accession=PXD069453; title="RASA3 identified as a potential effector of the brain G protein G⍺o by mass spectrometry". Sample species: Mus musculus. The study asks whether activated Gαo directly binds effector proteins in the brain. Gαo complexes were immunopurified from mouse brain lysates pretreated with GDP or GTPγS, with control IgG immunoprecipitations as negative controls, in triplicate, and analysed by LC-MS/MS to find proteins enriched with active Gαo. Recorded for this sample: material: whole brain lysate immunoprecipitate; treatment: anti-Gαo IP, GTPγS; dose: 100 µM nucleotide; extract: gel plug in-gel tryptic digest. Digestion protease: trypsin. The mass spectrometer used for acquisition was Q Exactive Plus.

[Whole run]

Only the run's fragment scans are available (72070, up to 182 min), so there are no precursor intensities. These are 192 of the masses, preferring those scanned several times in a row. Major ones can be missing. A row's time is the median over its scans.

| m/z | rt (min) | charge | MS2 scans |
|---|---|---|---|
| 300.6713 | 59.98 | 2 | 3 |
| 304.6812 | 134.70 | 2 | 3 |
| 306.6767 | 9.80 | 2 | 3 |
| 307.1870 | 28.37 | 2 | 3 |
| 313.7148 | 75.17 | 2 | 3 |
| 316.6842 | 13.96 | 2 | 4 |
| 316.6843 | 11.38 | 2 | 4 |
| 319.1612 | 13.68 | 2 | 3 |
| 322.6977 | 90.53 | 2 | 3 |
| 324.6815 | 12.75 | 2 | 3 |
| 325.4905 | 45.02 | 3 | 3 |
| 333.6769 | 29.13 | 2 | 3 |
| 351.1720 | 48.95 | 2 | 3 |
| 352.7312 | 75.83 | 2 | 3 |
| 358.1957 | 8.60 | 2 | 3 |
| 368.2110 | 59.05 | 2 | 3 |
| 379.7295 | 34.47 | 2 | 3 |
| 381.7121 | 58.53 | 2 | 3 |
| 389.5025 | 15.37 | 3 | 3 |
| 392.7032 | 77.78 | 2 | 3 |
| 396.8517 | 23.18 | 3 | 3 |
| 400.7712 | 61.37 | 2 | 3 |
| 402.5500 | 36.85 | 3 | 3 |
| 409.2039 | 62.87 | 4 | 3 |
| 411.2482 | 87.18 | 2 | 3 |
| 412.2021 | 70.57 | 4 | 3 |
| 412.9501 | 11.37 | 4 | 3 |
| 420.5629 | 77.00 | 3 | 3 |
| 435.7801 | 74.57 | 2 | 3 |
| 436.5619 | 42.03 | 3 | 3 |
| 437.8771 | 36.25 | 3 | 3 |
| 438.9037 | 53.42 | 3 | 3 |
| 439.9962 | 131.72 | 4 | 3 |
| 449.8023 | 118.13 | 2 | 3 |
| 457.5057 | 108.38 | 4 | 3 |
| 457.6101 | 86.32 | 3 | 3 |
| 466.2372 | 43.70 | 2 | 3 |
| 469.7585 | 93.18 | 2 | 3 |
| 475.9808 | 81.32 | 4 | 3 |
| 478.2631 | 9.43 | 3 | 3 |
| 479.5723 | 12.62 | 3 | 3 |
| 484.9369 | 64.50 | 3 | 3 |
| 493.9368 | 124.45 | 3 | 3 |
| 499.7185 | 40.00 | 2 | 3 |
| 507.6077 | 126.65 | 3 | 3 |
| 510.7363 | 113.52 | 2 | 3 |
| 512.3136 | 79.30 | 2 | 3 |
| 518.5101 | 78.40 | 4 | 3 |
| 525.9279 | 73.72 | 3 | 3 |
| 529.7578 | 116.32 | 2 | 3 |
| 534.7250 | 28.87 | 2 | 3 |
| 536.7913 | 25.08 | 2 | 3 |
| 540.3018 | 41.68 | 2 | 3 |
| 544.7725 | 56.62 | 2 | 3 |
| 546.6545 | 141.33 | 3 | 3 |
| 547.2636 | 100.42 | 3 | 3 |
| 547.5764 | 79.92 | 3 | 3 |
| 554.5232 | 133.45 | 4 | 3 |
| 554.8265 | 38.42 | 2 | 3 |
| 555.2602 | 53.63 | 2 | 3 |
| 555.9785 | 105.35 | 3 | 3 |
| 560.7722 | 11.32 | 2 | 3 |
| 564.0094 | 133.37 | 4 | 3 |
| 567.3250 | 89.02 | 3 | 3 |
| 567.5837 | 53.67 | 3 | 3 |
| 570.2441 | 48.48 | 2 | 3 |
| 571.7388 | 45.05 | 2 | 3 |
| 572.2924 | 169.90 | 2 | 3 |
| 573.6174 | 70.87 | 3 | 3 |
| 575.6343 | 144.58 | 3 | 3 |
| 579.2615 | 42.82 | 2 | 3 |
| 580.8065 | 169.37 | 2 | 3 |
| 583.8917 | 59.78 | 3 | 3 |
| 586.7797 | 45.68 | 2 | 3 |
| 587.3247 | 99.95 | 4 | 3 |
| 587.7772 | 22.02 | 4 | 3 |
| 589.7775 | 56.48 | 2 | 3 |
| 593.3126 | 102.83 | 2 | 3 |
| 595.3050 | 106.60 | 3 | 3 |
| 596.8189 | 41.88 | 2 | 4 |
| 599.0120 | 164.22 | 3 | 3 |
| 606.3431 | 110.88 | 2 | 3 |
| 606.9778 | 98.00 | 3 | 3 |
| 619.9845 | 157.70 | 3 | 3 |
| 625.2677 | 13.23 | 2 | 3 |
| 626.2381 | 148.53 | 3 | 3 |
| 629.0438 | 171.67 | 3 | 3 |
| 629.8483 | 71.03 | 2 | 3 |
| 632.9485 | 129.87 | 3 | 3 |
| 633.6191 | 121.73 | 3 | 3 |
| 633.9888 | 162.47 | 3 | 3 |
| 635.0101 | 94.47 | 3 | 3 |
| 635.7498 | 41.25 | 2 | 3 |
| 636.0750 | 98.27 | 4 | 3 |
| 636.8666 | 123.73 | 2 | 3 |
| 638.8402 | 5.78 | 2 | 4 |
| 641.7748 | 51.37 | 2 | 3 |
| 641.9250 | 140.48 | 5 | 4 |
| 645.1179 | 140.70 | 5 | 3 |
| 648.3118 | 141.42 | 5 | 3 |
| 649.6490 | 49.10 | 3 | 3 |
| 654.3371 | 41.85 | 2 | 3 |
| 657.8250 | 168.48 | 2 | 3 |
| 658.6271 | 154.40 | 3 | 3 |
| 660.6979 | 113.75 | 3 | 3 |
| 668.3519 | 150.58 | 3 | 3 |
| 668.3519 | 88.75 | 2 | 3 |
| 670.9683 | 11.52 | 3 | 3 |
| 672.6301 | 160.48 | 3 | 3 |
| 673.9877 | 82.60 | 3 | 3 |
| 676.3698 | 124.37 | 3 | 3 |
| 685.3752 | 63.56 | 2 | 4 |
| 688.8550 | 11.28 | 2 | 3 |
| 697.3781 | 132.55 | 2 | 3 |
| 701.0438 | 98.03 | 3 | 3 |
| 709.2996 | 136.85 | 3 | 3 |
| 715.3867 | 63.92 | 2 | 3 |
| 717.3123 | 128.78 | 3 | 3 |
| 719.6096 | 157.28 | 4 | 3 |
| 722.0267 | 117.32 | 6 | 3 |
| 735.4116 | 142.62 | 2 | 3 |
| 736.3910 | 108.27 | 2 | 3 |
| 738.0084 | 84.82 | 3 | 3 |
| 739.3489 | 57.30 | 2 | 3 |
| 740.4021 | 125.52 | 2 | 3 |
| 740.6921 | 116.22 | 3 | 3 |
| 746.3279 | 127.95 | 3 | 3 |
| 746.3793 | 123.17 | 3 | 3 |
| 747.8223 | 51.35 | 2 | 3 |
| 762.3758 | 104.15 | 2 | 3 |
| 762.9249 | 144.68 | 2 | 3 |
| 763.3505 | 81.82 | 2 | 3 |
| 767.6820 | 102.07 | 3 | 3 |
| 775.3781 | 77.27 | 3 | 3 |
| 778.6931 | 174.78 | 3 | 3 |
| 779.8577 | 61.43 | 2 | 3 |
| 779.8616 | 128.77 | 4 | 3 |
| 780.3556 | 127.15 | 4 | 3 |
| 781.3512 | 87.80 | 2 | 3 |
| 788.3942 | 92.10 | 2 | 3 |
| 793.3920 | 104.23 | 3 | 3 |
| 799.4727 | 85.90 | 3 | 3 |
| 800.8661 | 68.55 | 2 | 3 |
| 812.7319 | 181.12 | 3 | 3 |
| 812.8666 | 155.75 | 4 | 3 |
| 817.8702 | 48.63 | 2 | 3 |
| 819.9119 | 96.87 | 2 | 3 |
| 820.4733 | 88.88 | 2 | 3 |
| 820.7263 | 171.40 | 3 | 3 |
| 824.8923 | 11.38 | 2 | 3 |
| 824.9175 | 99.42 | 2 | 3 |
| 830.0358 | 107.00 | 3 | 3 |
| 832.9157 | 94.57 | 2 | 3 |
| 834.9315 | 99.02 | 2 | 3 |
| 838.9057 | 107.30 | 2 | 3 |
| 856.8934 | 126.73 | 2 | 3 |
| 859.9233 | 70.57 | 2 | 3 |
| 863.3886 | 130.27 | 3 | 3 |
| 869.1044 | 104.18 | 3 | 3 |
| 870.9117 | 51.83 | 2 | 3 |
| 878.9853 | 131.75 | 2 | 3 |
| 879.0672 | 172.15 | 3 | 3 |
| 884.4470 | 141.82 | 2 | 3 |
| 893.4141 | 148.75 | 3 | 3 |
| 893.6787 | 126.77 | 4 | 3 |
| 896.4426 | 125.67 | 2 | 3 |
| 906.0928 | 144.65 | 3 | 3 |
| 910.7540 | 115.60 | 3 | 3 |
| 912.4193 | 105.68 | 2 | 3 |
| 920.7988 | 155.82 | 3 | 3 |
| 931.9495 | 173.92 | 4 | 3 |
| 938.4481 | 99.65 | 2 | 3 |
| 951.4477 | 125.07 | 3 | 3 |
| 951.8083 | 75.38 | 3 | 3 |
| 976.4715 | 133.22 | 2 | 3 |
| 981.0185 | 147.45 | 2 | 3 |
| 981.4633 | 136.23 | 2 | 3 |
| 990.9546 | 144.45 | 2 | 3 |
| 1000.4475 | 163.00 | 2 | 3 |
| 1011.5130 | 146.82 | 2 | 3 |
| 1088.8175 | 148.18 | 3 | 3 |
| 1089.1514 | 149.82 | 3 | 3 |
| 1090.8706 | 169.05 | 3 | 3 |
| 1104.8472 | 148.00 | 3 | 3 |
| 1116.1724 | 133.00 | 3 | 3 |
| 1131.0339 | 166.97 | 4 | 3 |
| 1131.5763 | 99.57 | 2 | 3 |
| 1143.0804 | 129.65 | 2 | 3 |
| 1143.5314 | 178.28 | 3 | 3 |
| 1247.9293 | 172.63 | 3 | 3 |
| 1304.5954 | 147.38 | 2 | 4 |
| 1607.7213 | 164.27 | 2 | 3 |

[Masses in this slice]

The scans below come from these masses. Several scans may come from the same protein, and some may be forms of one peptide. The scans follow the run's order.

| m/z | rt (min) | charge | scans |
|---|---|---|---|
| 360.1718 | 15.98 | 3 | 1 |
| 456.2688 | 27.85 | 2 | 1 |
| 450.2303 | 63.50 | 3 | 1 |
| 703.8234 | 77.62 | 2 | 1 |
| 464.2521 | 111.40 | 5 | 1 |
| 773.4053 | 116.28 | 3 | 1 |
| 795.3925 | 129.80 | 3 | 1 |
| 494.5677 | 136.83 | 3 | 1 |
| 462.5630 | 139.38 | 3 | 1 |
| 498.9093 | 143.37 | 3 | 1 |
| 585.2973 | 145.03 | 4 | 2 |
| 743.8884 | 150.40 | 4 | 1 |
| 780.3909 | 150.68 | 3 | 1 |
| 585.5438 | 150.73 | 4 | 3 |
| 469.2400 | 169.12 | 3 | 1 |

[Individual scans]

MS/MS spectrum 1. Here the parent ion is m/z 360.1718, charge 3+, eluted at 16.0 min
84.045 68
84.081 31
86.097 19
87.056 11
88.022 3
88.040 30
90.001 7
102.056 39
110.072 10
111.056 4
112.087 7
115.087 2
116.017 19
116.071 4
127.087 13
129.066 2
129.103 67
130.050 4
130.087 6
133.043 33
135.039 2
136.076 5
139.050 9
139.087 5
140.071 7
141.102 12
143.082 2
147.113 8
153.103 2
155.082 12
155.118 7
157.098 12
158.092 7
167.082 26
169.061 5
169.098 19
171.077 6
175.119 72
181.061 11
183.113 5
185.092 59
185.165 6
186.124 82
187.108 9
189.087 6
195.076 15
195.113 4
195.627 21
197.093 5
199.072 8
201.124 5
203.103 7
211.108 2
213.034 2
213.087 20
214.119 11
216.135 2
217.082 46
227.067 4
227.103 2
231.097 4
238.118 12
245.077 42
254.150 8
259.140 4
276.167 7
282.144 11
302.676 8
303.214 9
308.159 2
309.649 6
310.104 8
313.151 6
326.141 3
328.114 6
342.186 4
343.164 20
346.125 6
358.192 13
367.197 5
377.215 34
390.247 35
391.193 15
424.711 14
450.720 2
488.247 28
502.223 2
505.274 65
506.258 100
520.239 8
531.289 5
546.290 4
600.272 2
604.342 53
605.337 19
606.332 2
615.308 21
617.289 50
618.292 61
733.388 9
Best candidate: [Acetyl]-STDEVDSKR, good, 90%
Source protein: Spectrin beta chain, non-erythrocytic 1 (Sptbn1, Q62261)
Fragment ions: 175.119: y1 | 303.214: y2 | 390.247: y3 | 195.627: y3 2+ | 505.274: y4 | 604.342: y5 | 302.676: y5 2+ | 733.388: y6 | 367.197: y6 2+ | 424.711: y7 2+ | 130.050: b1 | 231.097: b2 | 346.125: b3 | 158.092: y1-NH3 | 488.247: y4-NH3 | 358.192: y6-H2O 2+ | 213.087: b2-H2O | 328.114: b3-H2O | 102.056: a1 | 203.103: a2 | 84.045: imm(E-H2O) | 84.081: imm(K-NH3) | 88.040: imm(D) | 112.087: imm(R-NH3)

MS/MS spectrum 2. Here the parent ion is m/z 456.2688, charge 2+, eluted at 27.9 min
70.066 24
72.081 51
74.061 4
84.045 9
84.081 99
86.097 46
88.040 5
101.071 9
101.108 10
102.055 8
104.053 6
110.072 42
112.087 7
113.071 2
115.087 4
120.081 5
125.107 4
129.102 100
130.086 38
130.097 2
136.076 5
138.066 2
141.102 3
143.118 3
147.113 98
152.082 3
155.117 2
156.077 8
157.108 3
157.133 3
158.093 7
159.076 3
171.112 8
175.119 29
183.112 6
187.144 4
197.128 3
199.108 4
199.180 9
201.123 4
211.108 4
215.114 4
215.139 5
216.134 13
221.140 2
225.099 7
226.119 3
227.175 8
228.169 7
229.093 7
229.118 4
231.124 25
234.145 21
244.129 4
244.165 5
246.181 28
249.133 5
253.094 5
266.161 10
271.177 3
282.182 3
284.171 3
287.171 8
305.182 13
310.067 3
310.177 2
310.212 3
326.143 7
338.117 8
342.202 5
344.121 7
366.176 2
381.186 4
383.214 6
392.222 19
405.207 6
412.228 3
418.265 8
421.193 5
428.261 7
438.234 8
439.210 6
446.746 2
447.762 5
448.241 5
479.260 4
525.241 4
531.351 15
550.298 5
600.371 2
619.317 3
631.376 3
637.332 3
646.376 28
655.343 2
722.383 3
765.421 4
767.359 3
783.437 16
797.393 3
Best candidate: KHN[Deamidated]LLASK, firm, 99%
Source protein: Spectrin beta chain, non-erythrocytic 1 (Sptbn1, Q62261)
Fragment ions: 147.113: y1 | 234.145: y2 | 305.182: y3 | 418.265: y4 | 531.351: y5 | 646.376: y6 | 783.437: y7 | 392.222: y7 2+ | 266.161: b2 | 381.186: b3 | 765.421: b7 | 383.214: b7 2+ | 129.102: y1-H2O | 130.086: y1-NH3 | 216.134: y2-H2O | 287.171: y3-H2O | 201.123: y4-NH3 2+ | 249.133: b2-NH3 | 101.108: a1 | 447.762: precursor-NH3 2+ | 342.202: N[Deamidated]LL internal | 366.176: HN[Deamidated]L internal | 479.260: HN[Deamidated]LL internal | 84.081: imm(K-NH3) | 86.097: imm(L/I) | 110.072: imm(H)

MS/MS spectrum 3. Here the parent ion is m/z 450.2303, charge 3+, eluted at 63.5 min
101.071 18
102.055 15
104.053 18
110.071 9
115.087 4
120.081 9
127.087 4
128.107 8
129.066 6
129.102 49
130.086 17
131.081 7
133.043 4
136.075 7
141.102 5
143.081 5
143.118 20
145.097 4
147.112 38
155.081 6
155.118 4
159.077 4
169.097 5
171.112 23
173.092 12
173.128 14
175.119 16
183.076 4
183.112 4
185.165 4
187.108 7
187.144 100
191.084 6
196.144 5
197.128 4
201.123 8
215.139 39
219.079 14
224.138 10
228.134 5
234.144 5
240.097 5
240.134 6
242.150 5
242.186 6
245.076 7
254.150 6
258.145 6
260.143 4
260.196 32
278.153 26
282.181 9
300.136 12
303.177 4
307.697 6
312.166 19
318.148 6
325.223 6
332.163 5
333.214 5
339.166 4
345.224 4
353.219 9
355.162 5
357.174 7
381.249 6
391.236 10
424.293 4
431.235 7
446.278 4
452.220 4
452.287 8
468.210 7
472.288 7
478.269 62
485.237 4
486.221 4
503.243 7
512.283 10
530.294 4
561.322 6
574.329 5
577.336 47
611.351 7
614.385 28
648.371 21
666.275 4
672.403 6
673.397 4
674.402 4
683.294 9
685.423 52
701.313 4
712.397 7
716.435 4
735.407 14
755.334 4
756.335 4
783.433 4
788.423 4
Best candidate: [Acetyl]-AKDEQSAVSMLK, fair, 80% or AK[Acetyl]DEQSAVSMLK, speculative, 5% or something else, speculative, 15%
These differ only in where the modification sits.
Source protein: Spectrin beta chain, non-erythrocytic 1 (Sptbn1, Q62261)
Fragment ions (best match): 147.112: y1 | 260.196: y2 | 391.236: y3 | 478.269: y4 | 577.336: y5 | 648.371: y6 | 735.407: y7 | 242.150: b2 | 357.174: b3 | 486.221: b4 | 701.313: b6 | 129.102: y1-H2O | 130.086: y1-NH3 | 242.186: y2-H2O | 224.138: b2-H2O | 339.166: b3-H2O | 468.210: b4-H2O | 683.294: b6-H2O | 240.134: SAV-H2O internal | 258.145: SAV internal | 300.136: VSM-H2O internal | 318.148: VSM internal | 332.163: SML internal | 431.235: VSML internal | 101.071: imm(Q) | 102.055: imm(E) | 104.053: imm(M)

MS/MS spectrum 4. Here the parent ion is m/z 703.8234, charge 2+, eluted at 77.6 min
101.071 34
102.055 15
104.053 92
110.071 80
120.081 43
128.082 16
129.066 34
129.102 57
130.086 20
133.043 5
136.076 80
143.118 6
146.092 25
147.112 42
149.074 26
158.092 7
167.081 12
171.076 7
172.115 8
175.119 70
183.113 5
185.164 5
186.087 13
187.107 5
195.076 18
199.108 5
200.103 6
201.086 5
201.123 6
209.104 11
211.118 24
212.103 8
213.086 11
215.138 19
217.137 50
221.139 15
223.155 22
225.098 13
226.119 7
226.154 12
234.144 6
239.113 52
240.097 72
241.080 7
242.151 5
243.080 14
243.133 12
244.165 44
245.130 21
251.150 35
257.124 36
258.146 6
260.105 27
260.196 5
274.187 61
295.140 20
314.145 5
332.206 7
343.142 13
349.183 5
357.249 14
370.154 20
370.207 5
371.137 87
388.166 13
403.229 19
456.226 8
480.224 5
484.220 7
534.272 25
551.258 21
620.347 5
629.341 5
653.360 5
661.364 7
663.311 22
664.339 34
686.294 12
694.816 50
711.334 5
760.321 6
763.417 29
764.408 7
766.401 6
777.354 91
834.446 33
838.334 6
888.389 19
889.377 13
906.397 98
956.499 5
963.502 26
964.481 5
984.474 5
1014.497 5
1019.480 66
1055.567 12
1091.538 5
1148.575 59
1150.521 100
Best candidate: QQMLENQ[Deamidated]MEVR, firm, 98%
Source protein: Spectrin beta chain, non-erythrocytic 1 (Sptbn1, Q62261)
Fragment ions: 175.119: y1 | 274.187: y2 | 403.229: y3 | 534.272: y4 | 663.311: y5 | 777.354: y6 | 906.397: y7 | 1019.480: y8 | 1150.521: y9 | 257.124: b2 | 388.166: b3 | 158.092: y1-NH3 | 760.321: y6-NH3 | 888.389: y7-H2O | 889.377: y7-NH3 | 239.113: b2-H2O | 240.097: b2-NH3 | 370.154: b3-H2O | 371.137: b3-NH3 | 484.220: b4-NH3 | 101.071: a1 | 694.816: precursor-H2O 2+ | 215.138: LE-CO internal | 217.137: ML-CO internal | 243.133: LE internal | 245.130: ML internal | 260.105: QM internal | 102.055: imm(E) | 104.053: imm(M)

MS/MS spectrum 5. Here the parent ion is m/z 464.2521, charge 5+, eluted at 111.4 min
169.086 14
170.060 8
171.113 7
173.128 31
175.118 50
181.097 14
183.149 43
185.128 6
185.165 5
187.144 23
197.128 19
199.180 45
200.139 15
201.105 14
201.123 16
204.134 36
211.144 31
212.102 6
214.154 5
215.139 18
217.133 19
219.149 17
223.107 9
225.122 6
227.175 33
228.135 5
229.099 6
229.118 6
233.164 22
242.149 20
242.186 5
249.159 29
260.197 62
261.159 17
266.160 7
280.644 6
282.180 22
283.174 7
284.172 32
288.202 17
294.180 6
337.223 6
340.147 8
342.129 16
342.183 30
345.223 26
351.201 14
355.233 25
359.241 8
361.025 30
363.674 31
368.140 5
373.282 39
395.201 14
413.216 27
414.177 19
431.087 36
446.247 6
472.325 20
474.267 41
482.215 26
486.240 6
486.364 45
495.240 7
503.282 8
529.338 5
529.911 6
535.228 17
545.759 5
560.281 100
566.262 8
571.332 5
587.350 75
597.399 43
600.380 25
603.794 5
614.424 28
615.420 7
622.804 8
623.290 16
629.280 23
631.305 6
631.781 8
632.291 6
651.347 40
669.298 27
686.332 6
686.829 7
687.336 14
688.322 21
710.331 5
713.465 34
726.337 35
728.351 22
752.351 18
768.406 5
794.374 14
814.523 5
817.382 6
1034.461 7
Best candidate: MPLATSTDHGHNLQTVQLLIK, firm, 99%
Source protein: Spectrin beta chain, non-erythrocytic 1 (Sptbn1, Q62261)
Fragment ions: 260.197: y2 | 373.282: y3 | 187.144: y3 2+ | 486.364: y4 | 614.424: y5 | 229.099: b2 | 342.183: b3 | 413.216: b4 | 817.382: b8 | 631.781: b12 2+ | 688.322: b13 2+ | 752.351: b14 2+ | 242.186: y2-H2O | 597.399: y5-NH3 | 794.374: b15-NH3 2+ | 201.105: a2 | 282.180: PLA internal | 355.233: QLL internal

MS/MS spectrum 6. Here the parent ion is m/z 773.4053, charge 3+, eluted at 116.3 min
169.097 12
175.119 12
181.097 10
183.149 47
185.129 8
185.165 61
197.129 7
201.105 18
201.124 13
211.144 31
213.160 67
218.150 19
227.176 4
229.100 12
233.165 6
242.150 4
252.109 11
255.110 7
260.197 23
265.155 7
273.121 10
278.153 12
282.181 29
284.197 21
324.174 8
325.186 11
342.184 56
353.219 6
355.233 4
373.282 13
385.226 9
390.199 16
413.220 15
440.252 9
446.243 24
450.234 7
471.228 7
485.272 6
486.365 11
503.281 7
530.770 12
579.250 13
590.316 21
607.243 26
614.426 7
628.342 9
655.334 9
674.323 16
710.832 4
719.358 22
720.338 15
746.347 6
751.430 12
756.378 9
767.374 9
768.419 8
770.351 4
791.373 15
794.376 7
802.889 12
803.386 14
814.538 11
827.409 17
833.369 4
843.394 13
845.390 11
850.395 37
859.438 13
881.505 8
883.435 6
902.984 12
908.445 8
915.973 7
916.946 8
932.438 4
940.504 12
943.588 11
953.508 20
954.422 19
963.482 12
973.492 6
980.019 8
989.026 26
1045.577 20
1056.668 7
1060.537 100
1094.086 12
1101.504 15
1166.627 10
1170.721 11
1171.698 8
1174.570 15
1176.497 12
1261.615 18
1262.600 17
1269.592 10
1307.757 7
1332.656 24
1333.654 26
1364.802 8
Against scan 5, this peptide measures about 0.97 Da heavier. Recurring here: that scan's b2, b3, b4, y2, y3, y4 and y5.
Best candidate: MPLATSTDHGHNLQ[Deamidated]TVQLLIK, good, 90%
Source protein: Spectrin beta chain, non-erythrocytic 1 (Sptbn1, Q62261)
Fragment ions: 260.197: y2 | 373.282: y3 | 486.365: y4 | 614.426: y5 | 814.538: y7 | 943.588: y8 | 1056.668: y9 | 1170.721: y10 | 1307.757: y11 | 1364.802: y12 | 751.430: y13 2+ | 902.984: y16 2+ | 953.508: y17 2+ | 989.026: y18 2+ | 1045.577: y19 2+ | 1094.086: y20 2+ | 229.100: b2 | 342.184: b3 | 413.220: b4 | 954.422: b9 | 803.386: b15 2+ | 916.946: b17 2+ | 973.492: b18 2+ | 980.019: y18-H2O 2+ | 324.174: b3-H2O | 794.376: b15-H2O 2+ | 201.105: a2 | 385.226: a4 | 282.181: PLA internal | 355.233: QLL internal

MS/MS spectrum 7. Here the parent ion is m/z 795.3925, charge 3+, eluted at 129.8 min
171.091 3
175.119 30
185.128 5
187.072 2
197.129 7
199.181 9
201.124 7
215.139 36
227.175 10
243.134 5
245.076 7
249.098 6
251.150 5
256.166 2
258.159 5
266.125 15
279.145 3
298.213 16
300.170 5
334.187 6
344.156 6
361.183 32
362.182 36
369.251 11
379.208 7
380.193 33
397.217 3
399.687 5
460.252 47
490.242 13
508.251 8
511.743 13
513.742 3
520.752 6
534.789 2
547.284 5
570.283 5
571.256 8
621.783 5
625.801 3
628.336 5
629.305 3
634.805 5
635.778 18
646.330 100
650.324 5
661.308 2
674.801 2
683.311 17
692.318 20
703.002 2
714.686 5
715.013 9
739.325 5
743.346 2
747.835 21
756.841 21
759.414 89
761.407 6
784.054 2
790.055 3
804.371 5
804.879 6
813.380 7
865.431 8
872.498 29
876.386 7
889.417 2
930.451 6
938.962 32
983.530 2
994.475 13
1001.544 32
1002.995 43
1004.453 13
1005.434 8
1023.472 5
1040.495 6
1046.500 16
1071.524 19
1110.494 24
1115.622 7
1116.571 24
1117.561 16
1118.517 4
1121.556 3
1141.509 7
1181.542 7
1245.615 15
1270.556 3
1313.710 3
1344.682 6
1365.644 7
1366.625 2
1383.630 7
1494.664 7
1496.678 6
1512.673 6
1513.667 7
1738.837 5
Best candidate: EIHQFNRDVEDEILWVGER, firm, 99%
Source protein: Spectrin beta chain, non-erythrocytic 1 (Sptbn1, Q62261)
Fragment ions: 175.119: y1 | 361.183: y3 | 460.252: y4 | 646.330: y5 | 759.414: y6 | 872.498: y7 | 1001.544: y8 | 1116.571: y9 | 1245.615: y10 | 1344.682: y11 | 865.431: y14 2+ | 938.962: y15 2+ | 1002.995: y16 2+ | 1071.524: y17 2+ | 714.686: y17 3+ | 243.134: b2 | 380.193: b3 | 508.251: b4 | 1040.495: b8 | 520.752: b8 2+ | 570.283: b9 2+ | 634.805: b10 2+ | 1383.630: b11 | 692.318: b11 2+ | 1512.673: b12 | 756.841: b12 2+ | 813.380: b13 2+ | 1738.837: b14 | 344.156: y3-NH3 | 629.305: y5-NH3 | 983.530: y8-H2O | 930.451: y15-NH3 2+ | 994.475: y16-NH3 2+ | 362.182: b3-H2O | 490.242: b4-H2O | 1023.472: b8-NH3 | 511.743: b8-H2O 2+ | 1121.556: b9-H2O | 625.801: b10-H2O 2+ | 683.311: b11-H2O 2+ | 1494.664: b12-H2O | 747.835: b12-H2O 2+ | 804.371: b13-H2O 2+ | 215.139: a2 | 187.072: GE internal | 199.181: IL-CO internal | 227.175: IL internal | 245.076: ED internal | 251.150: IH internal | 266.125: HQ internal | 300.170: LW internal | 379.208: IHQ internal | 804.879: b13-H2O 2+ iso1 | 1513.667: b12 iso1

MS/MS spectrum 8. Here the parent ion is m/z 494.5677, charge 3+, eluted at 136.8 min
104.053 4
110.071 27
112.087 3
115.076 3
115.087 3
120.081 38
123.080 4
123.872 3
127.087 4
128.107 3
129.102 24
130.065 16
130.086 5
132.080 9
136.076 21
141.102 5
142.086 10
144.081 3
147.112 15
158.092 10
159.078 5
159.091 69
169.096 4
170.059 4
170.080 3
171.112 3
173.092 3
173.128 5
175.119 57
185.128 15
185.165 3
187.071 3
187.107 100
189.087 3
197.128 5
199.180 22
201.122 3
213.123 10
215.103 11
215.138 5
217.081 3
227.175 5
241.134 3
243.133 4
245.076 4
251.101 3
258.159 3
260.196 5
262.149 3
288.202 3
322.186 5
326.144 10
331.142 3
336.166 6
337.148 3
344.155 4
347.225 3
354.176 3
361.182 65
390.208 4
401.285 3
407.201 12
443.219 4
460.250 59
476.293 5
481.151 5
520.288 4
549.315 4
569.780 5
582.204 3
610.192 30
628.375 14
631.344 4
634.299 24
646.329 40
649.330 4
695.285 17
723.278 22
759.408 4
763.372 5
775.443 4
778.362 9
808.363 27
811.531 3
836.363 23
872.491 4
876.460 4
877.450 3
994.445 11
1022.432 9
Against scan 7, this peptide measures about 902.47 Da lighter. Shared peaks include that scan's y1, y3, y4, y5, y6 and y7. Shifted by that mass: that scan's b11 to 481.151 (b4 here), b12 to 610.192 (b5 here), b14 to 836.363 (b7 here).
Best candidate: DVEDEILWVGER with a sodium ion in place of a proton (+21.982 Da); the site is not settled, good, 90%
Source protein: Spectrin beta chain, non-erythrocytic 1 (Sptbn1, Q62261)
Fragment ions: 175.119: y1 | 361.182: y3 | 460.250: y4 | 646.329: y5 | 759.408: y6 | 872.491: y7 | 569.780: y9 2+ | 634.299: y10 2+ | 215.103: b2 | 481.151: b4 | 610.192: b5 | 723.278: b6 | 836.363: b7 | 1022.432: b8 | 158.092: y1-NH3 | 344.155: y3-NH3 | 443.219: y4-NH3 | 187.107: a2 | 582.204: a5 | 695.285: a6 | 808.363: a7 | 994.445: a8 | 187.071: GE internal | 199.180: IL-CO internal | 215.138: EI-CO internal | 227.175: IL internal | 243.133: EI internal | 112.087: imm(R-NH3) | 159.091: imm(W)

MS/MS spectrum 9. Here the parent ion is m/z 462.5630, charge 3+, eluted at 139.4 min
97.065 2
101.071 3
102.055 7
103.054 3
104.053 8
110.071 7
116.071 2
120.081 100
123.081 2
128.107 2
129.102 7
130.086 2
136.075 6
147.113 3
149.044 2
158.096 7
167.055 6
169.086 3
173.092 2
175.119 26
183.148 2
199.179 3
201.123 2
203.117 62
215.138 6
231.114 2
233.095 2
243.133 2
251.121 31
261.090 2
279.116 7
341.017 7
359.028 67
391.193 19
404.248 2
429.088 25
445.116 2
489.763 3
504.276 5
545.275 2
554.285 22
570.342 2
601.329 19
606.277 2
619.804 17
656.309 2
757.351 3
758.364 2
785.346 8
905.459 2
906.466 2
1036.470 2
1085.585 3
Best candidate: FMELLEPLSER with a sodium ion in place of a proton (+21.982 Da); the site is not settled, good, 90%
Source protein: Spectrin beta chain, non-erythrocytic 1 (Sptbn1, Q62261)
Fragment ions: 175.119: y1 | 391.193: y3 | 504.276: y4 | 601.329: y5 | 489.763: y8 2+ | 554.285: y9 2+ | 619.804: y10 2+ | 279.116: b2 | 785.346: b6 | 545.275: y9-H2O 2+ | 251.121: a2 | 757.351: a6 | 201.123: LS internal | 215.138: EL-CO internal | 233.095: ME-CO internal | 243.133: EL internal | 261.090: ME internal | 102.055: imm(E) | 104.053: imm(M) | 120.081: imm(F)

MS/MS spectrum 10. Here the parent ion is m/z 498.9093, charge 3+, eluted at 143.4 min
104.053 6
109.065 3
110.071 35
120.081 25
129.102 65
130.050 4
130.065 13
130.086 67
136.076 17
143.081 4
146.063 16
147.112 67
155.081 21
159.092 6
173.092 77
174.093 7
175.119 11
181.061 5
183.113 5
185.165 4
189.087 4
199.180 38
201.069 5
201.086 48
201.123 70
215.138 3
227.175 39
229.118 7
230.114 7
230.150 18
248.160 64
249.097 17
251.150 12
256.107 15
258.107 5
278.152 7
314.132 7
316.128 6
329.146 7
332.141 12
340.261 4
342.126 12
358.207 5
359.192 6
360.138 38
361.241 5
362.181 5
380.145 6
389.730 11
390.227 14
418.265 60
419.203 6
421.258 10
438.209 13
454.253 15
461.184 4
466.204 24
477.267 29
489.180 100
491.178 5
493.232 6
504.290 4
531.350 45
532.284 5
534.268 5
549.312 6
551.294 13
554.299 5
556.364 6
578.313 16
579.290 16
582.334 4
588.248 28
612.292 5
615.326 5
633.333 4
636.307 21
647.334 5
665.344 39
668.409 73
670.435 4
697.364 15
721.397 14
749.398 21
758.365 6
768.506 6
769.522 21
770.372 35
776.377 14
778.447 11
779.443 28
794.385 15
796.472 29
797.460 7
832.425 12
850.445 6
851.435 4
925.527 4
Best candidate: [Acetyl]-MWEVLESTTQTK, good, 85% or something else, speculative, 15%
Source protein: Spectrin beta chain, non-erythrocytic 1 (Sptbn1, Q62261)
Fragment ions: 147.112: y1 | 248.160: y2 | 477.267: y4 | 578.313: y5 | 665.344: y6 | 794.385: y7 | 360.138: b2 | 489.180: b3 | 588.248: b4 | 129.102: y1-H2O | 130.086: y1-NH3 | 230.150: y2-H2O | 358.207: y3-H2O | 359.192: y3-NH3 | 647.334: y6-H2O | 776.377: y7-H2O | 342.126: b2-H2O | 146.063: a1 | 332.141: a2 | 461.184: a3 | 493.232: precursor-NH3 3+ | 104.053: imm(M) | 159.092: imm(W)

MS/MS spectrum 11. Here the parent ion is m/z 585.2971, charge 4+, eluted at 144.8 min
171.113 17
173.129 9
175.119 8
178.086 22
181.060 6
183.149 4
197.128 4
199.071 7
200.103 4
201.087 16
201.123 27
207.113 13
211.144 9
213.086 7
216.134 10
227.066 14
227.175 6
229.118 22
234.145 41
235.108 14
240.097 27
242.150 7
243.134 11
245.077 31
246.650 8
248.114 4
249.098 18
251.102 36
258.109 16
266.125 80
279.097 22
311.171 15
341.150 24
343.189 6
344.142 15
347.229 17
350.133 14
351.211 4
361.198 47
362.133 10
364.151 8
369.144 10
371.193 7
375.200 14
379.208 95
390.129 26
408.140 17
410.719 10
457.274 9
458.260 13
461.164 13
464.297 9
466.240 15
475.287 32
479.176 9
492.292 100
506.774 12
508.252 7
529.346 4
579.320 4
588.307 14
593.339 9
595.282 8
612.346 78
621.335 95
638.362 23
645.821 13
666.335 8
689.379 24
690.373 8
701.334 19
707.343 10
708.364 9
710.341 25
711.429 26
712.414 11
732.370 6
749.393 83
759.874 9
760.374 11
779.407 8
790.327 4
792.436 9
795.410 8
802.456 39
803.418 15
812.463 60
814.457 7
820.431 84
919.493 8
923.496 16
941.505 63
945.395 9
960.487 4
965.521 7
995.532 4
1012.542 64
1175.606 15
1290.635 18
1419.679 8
Best candidate: HQILEQAVEDYAETVHQLSK, firm, 99%
Source protein: Spectrin beta chain, non-erythrocytic 1 (Sptbn1, Q62261)
Fragment ions: 234.145: y2 | 347.229: y3 | 475.287: y4 | 612.346: y5 | 812.463: y7 | 941.505: y8 | 1012.542: y9 | 506.774: y9 2+ | 1175.606: y10 | 588.307: y10 2+ | 1290.635: y11 | 645.821: y11 2+ | 1419.679: y12 | 710.341: y12 2+ | 759.874: y13 2+ | 266.125: b2 | 379.208: b3 | 492.292: b4 | 246.650: b4 2+ | 621.335: b5 | 311.171: b5 2+ | 749.393: b6 | 375.200: b6 2+ | 820.431: b7 | 410.719: b7 2+ | 919.493: b8 | 216.134: y2-H2O | 457.274: y4-H2O | 458.260: y4-NH3 | 923.496: y8-H2O | 701.334: y12-H2O 2+ | 248.114: b2-H2O | 249.098: b2-NH3 | 361.198: b3-H2O | 732.370: b6-NH3 | 351.211: a3 | 464.297: a4 | 593.339: a5 | 792.436: a7 | 171.113: AV internal | 173.129: TV-CO internal | 200.103: QA internal | 201.087: AE internal | 201.123: TV internal | 207.113: YA-CO internal | 227.066: ED-H2O internal | 227.175: IL internal | 229.118: VE internal | 235.108: YA internal | 240.097: EQ-H2O internal | 242.150: QI internal | 243.134: LE internal | 245.077: ED internal | 251.102: DY-CO internal | 258.109: EQ internal | 279.097: DY internal | 350.133: DYA internal | 364.151: YAE internal | 371.193: LEQ internal | 390.129: EDY-H2O internal | 408.140: EDY internal | 466.240: TVHQ internal | 479.176: EDYA internal | 760.374: y13 2+ iso1

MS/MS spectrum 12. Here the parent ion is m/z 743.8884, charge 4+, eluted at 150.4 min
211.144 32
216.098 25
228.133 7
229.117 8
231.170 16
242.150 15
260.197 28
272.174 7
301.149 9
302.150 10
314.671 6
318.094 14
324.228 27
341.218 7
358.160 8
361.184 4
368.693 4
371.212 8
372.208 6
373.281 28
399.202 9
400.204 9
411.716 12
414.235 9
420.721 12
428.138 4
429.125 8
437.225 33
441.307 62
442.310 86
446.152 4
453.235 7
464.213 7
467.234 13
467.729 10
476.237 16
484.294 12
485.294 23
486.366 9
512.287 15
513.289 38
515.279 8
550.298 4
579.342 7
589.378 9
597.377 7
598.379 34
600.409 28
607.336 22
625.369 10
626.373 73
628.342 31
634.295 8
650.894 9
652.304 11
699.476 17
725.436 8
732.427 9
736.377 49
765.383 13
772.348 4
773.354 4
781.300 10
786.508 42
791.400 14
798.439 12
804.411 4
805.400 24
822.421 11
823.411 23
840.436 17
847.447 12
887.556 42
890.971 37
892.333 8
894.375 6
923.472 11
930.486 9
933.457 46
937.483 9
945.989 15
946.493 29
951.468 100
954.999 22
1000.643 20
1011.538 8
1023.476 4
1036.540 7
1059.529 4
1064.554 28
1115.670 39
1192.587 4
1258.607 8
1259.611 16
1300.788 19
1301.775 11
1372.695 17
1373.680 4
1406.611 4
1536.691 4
Best candidate: WLHGLESQIQSDDYGKDLTSVNILLK, firm, 99%
Source protein: Spectrin beta chain, non-erythrocytic 1 (Sptbn1, Q62261)
Fragment ions: 260.197: y2 | 373.281: y3 | 486.366: y4 | 600.409: y5 | 699.476: y6 | 786.508: y7 | 887.556: y8 | 1000.643: y9 | 1115.670: y10 | 1300.788: y12 | 650.894: y12 2+ | 732.427: y13 2+ | 847.447: y15 2+ | 890.971: y16 2+ | 954.999: y17 2+ | 1011.538: y18 2+ | 437.225: b3 | 607.336: b5 | 736.377: b6 | 368.693: b6 2+ | 823.411: b7 | 951.468: b8 | 476.237: b8 2+ | 1064.554: b9 | 945.989: y17-H2O 2+ | 946.493: y17-NH3 2+ | 805.400: b7-H2O | 933.457: b8-H2O | 467.234: b8-H2O 2+ | 467.729: b8-NH3 2+ | 272.174: a2 | 579.342: a5 | 923.472: a8 | 216.098: SQ internal | 228.133: NI internal | 229.117: DL internal | 242.150: QI internal | 301.149: GKD internal | 318.094: SDD internal | 341.218: NIL internal | 414.235: GKDL internal | 446.152: QSDD internal | 464.213: DYGK internal

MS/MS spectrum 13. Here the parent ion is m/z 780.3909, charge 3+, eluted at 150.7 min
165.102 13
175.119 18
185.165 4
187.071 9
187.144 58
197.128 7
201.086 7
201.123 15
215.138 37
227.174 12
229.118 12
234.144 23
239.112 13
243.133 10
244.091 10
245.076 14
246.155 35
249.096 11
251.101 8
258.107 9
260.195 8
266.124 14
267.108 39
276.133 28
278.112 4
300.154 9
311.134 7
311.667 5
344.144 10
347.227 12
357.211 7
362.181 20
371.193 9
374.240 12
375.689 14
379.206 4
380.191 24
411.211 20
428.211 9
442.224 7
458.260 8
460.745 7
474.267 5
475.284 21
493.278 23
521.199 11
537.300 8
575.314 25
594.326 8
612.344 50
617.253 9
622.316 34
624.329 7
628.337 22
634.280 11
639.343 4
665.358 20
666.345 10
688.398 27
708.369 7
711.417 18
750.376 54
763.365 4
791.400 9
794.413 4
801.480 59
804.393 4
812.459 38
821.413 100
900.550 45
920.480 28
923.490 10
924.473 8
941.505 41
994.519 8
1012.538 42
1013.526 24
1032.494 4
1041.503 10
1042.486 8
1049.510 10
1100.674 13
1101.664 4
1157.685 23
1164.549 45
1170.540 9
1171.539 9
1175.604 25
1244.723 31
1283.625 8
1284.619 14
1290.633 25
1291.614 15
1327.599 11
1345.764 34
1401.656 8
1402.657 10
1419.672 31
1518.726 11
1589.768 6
Against scan 11, this peptide measures about 0.99 Da heavier. Shared peaks include that scan's y4, y5, y7, y8, y9, y10, y11 and y12. Shifted by that mass, divided by the ion's charge: that scan's b3 to 380.191, b4 to 493.278, b5 to 622.316, b5 2+ to 311.667, b6 to 750.376.
Best candidate: HQ[Deamidated]ILEQAVEDYAETVHQLSK, firm, 98%
Source protein: Spectrin beta chain, non-erythrocytic 1 (Sptbn1, Q62261)
Fragment ions: 234.144: y2 | 347.227: y3 | 475.284: y4 | 612.344: y5 | 711.417: y6 | 812.459: y7 | 941.505: y8 | 1012.538: y9 | 1175.604: y10 | 1290.633: y11 | 1419.672: y12 | 1518.726: y13 | 1589.768: y14 | 267.108: b2 | 380.191: b3 | 493.278: b4 | 622.316: b5 | 311.667: b5 2+ | 750.376: b6 | 375.689: b6 2+ | 821.413: b7 | 411.211: b7 2+ | 920.480: b8 | 460.745: b8 2+ | 1049.510: b9 | 1164.549: b10 | 1327.599: b11 | 458.260: y4-NH3 | 594.326: y5-H2O | 923.490: y8-H2O | 924.473: y8-NH3 | 994.519: y9-H2O | 1401.656: y12-H2O | 1402.657: y12-NH3 | 249.096: b2-H2O | 362.181: b3-H2O | 804.393: b7-NH3 | 1032.494: b9-NH3 | 239.112: a2 | 201.086: AE internal | 201.123: TV internal | 215.138: Q[Deamidated]I-CO internal | 227.174: IL internal | 229.118: VE internal | 243.133: Q[Deamidated]I internal | 245.076: ED internal | 258.107: EQ internal | 266.124: HQ internal | 300.154: AVE internal | 344.144: VED internal | 371.193: LEQ internal | 379.206: HQL internal | 428.211: EQAV internal

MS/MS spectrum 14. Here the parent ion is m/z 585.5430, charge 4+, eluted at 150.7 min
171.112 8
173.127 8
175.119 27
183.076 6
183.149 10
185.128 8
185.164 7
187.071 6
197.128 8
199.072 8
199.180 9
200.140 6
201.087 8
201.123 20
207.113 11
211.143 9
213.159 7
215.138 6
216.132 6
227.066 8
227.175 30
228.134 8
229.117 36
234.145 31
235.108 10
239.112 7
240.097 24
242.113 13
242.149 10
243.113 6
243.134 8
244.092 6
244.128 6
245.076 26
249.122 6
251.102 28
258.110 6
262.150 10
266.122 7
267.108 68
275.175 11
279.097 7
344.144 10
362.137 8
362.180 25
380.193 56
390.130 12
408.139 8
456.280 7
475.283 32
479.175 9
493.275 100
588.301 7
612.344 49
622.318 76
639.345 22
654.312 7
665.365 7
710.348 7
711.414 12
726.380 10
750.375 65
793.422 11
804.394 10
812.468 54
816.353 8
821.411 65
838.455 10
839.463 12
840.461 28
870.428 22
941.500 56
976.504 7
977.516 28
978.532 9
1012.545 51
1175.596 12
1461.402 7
The same neutral mass as scan 13, in a different charge state and at about the same time. Recurring here: scan 13's y2, y4, y5, y6, y7, y8, y9 and y10.
Best candidate: HQ[Deamidated]ILEQAVEDYAETVHQLSK, firm, 98%
Source protein: Spectrin beta chain, non-erythrocytic 1 (Sptbn1, Q62261)
Fragment ions: 234.145: y2 | 475.283: y4 | 612.344: y5 | 711.414: y6 | 812.468: y7 | 941.500: y8 | 1012.545: y9 | 1175.596: y10 | 588.301: y10 2+ | 710.348: y12 2+ | 267.108: b2 | 380.193: b3 | 493.275: b4 | 622.318: b5 | 750.375: b6 | 821.411: b7 | 216.132: y2-H2O | 362.180: b3-H2O | 804.394: b7-NH3 | 239.112: a2 | 793.422: a7 | 171.112: AV internal | 173.127: TV-CO internal | 183.076: AE-H2O internal | 199.180: IL-CO internal | 201.087: AE internal | 201.123: TV internal | 207.113: YA-CO internal | 215.138: Q[Deamidated]I-CO internal | 227.066: ED-H2O internal | 227.175: IL internal | 229.117: VE internal | 235.108: YA internal | 240.097: EQ-H2O internal | 242.149: QL internal | 243.134: Q[Deamidated]I internal | 245.076: ED internal | 251.102: DY-CO internal | 258.110: EQ internal | 266.122: HQ internal | 279.097: DY internal | 344.144: VED internal | 390.130: EDY-H2O internal | 408.139: EDY internal | 479.175: EDYA internal

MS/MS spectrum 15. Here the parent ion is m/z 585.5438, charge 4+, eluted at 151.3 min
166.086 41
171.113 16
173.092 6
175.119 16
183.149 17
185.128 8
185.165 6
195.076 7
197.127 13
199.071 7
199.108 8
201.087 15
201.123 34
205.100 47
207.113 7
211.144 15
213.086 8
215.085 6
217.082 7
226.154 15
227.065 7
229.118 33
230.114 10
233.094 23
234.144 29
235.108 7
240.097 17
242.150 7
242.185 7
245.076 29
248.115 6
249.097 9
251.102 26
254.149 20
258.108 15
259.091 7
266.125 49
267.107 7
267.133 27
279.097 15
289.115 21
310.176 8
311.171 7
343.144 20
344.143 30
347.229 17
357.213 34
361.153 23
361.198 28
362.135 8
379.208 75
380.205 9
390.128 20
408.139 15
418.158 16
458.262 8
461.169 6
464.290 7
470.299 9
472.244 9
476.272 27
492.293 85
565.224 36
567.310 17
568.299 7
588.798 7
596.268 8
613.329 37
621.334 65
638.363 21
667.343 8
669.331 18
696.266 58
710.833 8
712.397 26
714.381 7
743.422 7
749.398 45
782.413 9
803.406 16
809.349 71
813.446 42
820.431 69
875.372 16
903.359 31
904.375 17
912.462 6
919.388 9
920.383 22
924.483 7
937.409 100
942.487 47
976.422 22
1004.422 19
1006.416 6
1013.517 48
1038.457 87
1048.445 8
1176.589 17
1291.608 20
Relative to scan 11, the neutral mass is about 0.99 Da heavier. Recurring here: scan 11's b3, b4, b5, b5 2+, b6, b7, y2 and y3. Shifted by that mass: that scan's y4 to 476.272, y5 to 613.329, y7 to 813.446, y8 to 942.487, y9 to 1013.517.
Best candidate: HQILEQAVEDYAETVHQ[Deamidated]LSK, firm, 99%
Source protein: Spectrin beta chain, non-erythrocytic 1 (Sptbn1, Q62261)
Fragment ions: 234.144: y2 | 347.229: y3 | 476.272: y4 | 613.329: y5 | 712.397: y6 | 813.446: y7 | 942.487: y8 | 1013.517: y9 | 1176.589: y10 | 588.798: y10 2+ | 1291.608: y11 | 710.833: y12 2+ | 266.125: b2 | 379.208: b3 | 492.293: b4 | 621.334: b5 | 311.171: b5 2+ | 749.398: b6 | 820.431: b7 | 458.262: y4-H2O | 924.483: y8-H2O | 248.115: b2-H2O | 249.097: b2-NH3 | 361.198: b3-H2O | 803.406: b7-NH3 | 344.143: VED internal | 390.128: EDY-H2O internal | 408.139: EDY internal

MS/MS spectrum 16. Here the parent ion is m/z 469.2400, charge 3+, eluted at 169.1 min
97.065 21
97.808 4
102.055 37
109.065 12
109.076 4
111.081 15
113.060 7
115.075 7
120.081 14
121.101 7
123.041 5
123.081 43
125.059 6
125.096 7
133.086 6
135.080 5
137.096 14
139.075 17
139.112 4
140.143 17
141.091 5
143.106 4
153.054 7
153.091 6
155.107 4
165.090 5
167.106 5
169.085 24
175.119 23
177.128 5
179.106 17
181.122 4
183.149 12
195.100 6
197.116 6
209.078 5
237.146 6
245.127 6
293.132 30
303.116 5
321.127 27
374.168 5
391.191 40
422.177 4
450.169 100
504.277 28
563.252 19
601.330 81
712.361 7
Compared with scan 9, this peptide measures about 20.03 Da heavier. The peaks in common include that scan's y1, y3, y4 and y5.
Best candidate: [Acetyl]-FMELLEPLSER, good, 90%
Source protein: Spectrin beta chain, non-erythrocytic 1 (Sptbn1, Q62261)
Fragment ions: 175.119: y1 | 391.191: y3 | 504.277: y4 | 601.330: y5 | 321.127: b2 | 450.169: b3 | 563.252: b4 | 374.168: y3-NH3 | 712.361: y6-H2O | 303.116: b2-H2O | 293.132: a2 | 422.177: a3 | 102.055: imm(E) | 120.081: imm(F)

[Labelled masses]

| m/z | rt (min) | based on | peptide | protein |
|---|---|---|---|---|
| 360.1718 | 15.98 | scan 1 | [Acetyl]-STDEVDSKR | Sptbn1 |
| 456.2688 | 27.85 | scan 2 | KHN[Deamidated]LLASK | Sptbn1 |
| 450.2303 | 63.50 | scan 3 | [Acetyl]-AKDEQSAVSMLK (site uncertain) | Sptbn1 |
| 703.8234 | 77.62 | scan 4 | QQMLENQ[Deamidated]MEVR | Sptbn1 |
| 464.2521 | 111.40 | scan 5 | MPLATSTDHGHNLQTVQLLIK | Sptbn1 |
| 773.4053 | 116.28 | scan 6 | MPLATSTDHGHNLQ[Deamidated]TVQLLIK | Sptbn1 |
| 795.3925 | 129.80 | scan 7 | EIHQFNRDVEDEILWVGER | Sptbn1 |
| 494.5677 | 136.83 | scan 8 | DVEDEILWVGER plus a sodium ion in place of a proton (+21.982 Da), site not determined | Sptbn1 |
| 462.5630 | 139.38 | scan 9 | FMELLEPLSER with a sodium ion in place of a proton (+21.982 Da) (unlocalised) | Sptbn1 |
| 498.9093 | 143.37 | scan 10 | [Acetyl]-MWEVLESTTQTK | Sptbn1 |
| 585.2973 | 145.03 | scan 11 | HQILEQAVEDYAETVHQLSK | Sptbn1 |
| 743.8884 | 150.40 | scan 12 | WLHGLESQIQSDDYGKDLTSVNILLK | Sptbn1 |
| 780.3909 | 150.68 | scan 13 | HQ[Deamidated]ILEQAVEDYAETVHQLSK | Sptbn1 |
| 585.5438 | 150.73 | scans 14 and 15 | HQILEQAVEDYAETVHQ[Deamidated]LSK | Sptbn1 |
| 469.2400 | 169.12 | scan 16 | [Acetyl]-FMELLEPLSER | Sptbn1 |

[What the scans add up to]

- Scans 1, 2, 3, 4, 5, 6, 7, 8, 9, 10, 11, 12, 13, 14, 15 and 16: 11 peptides of Spectrin beta chain, non-erythrocytic 1 (Sptbn1, Q62261). These scans cover residues 1361-1372, 1395-1420, 1422-1432, 1452-1460, 1467-1525, 1621-1632 and 1634-1653 of its 2363 residues.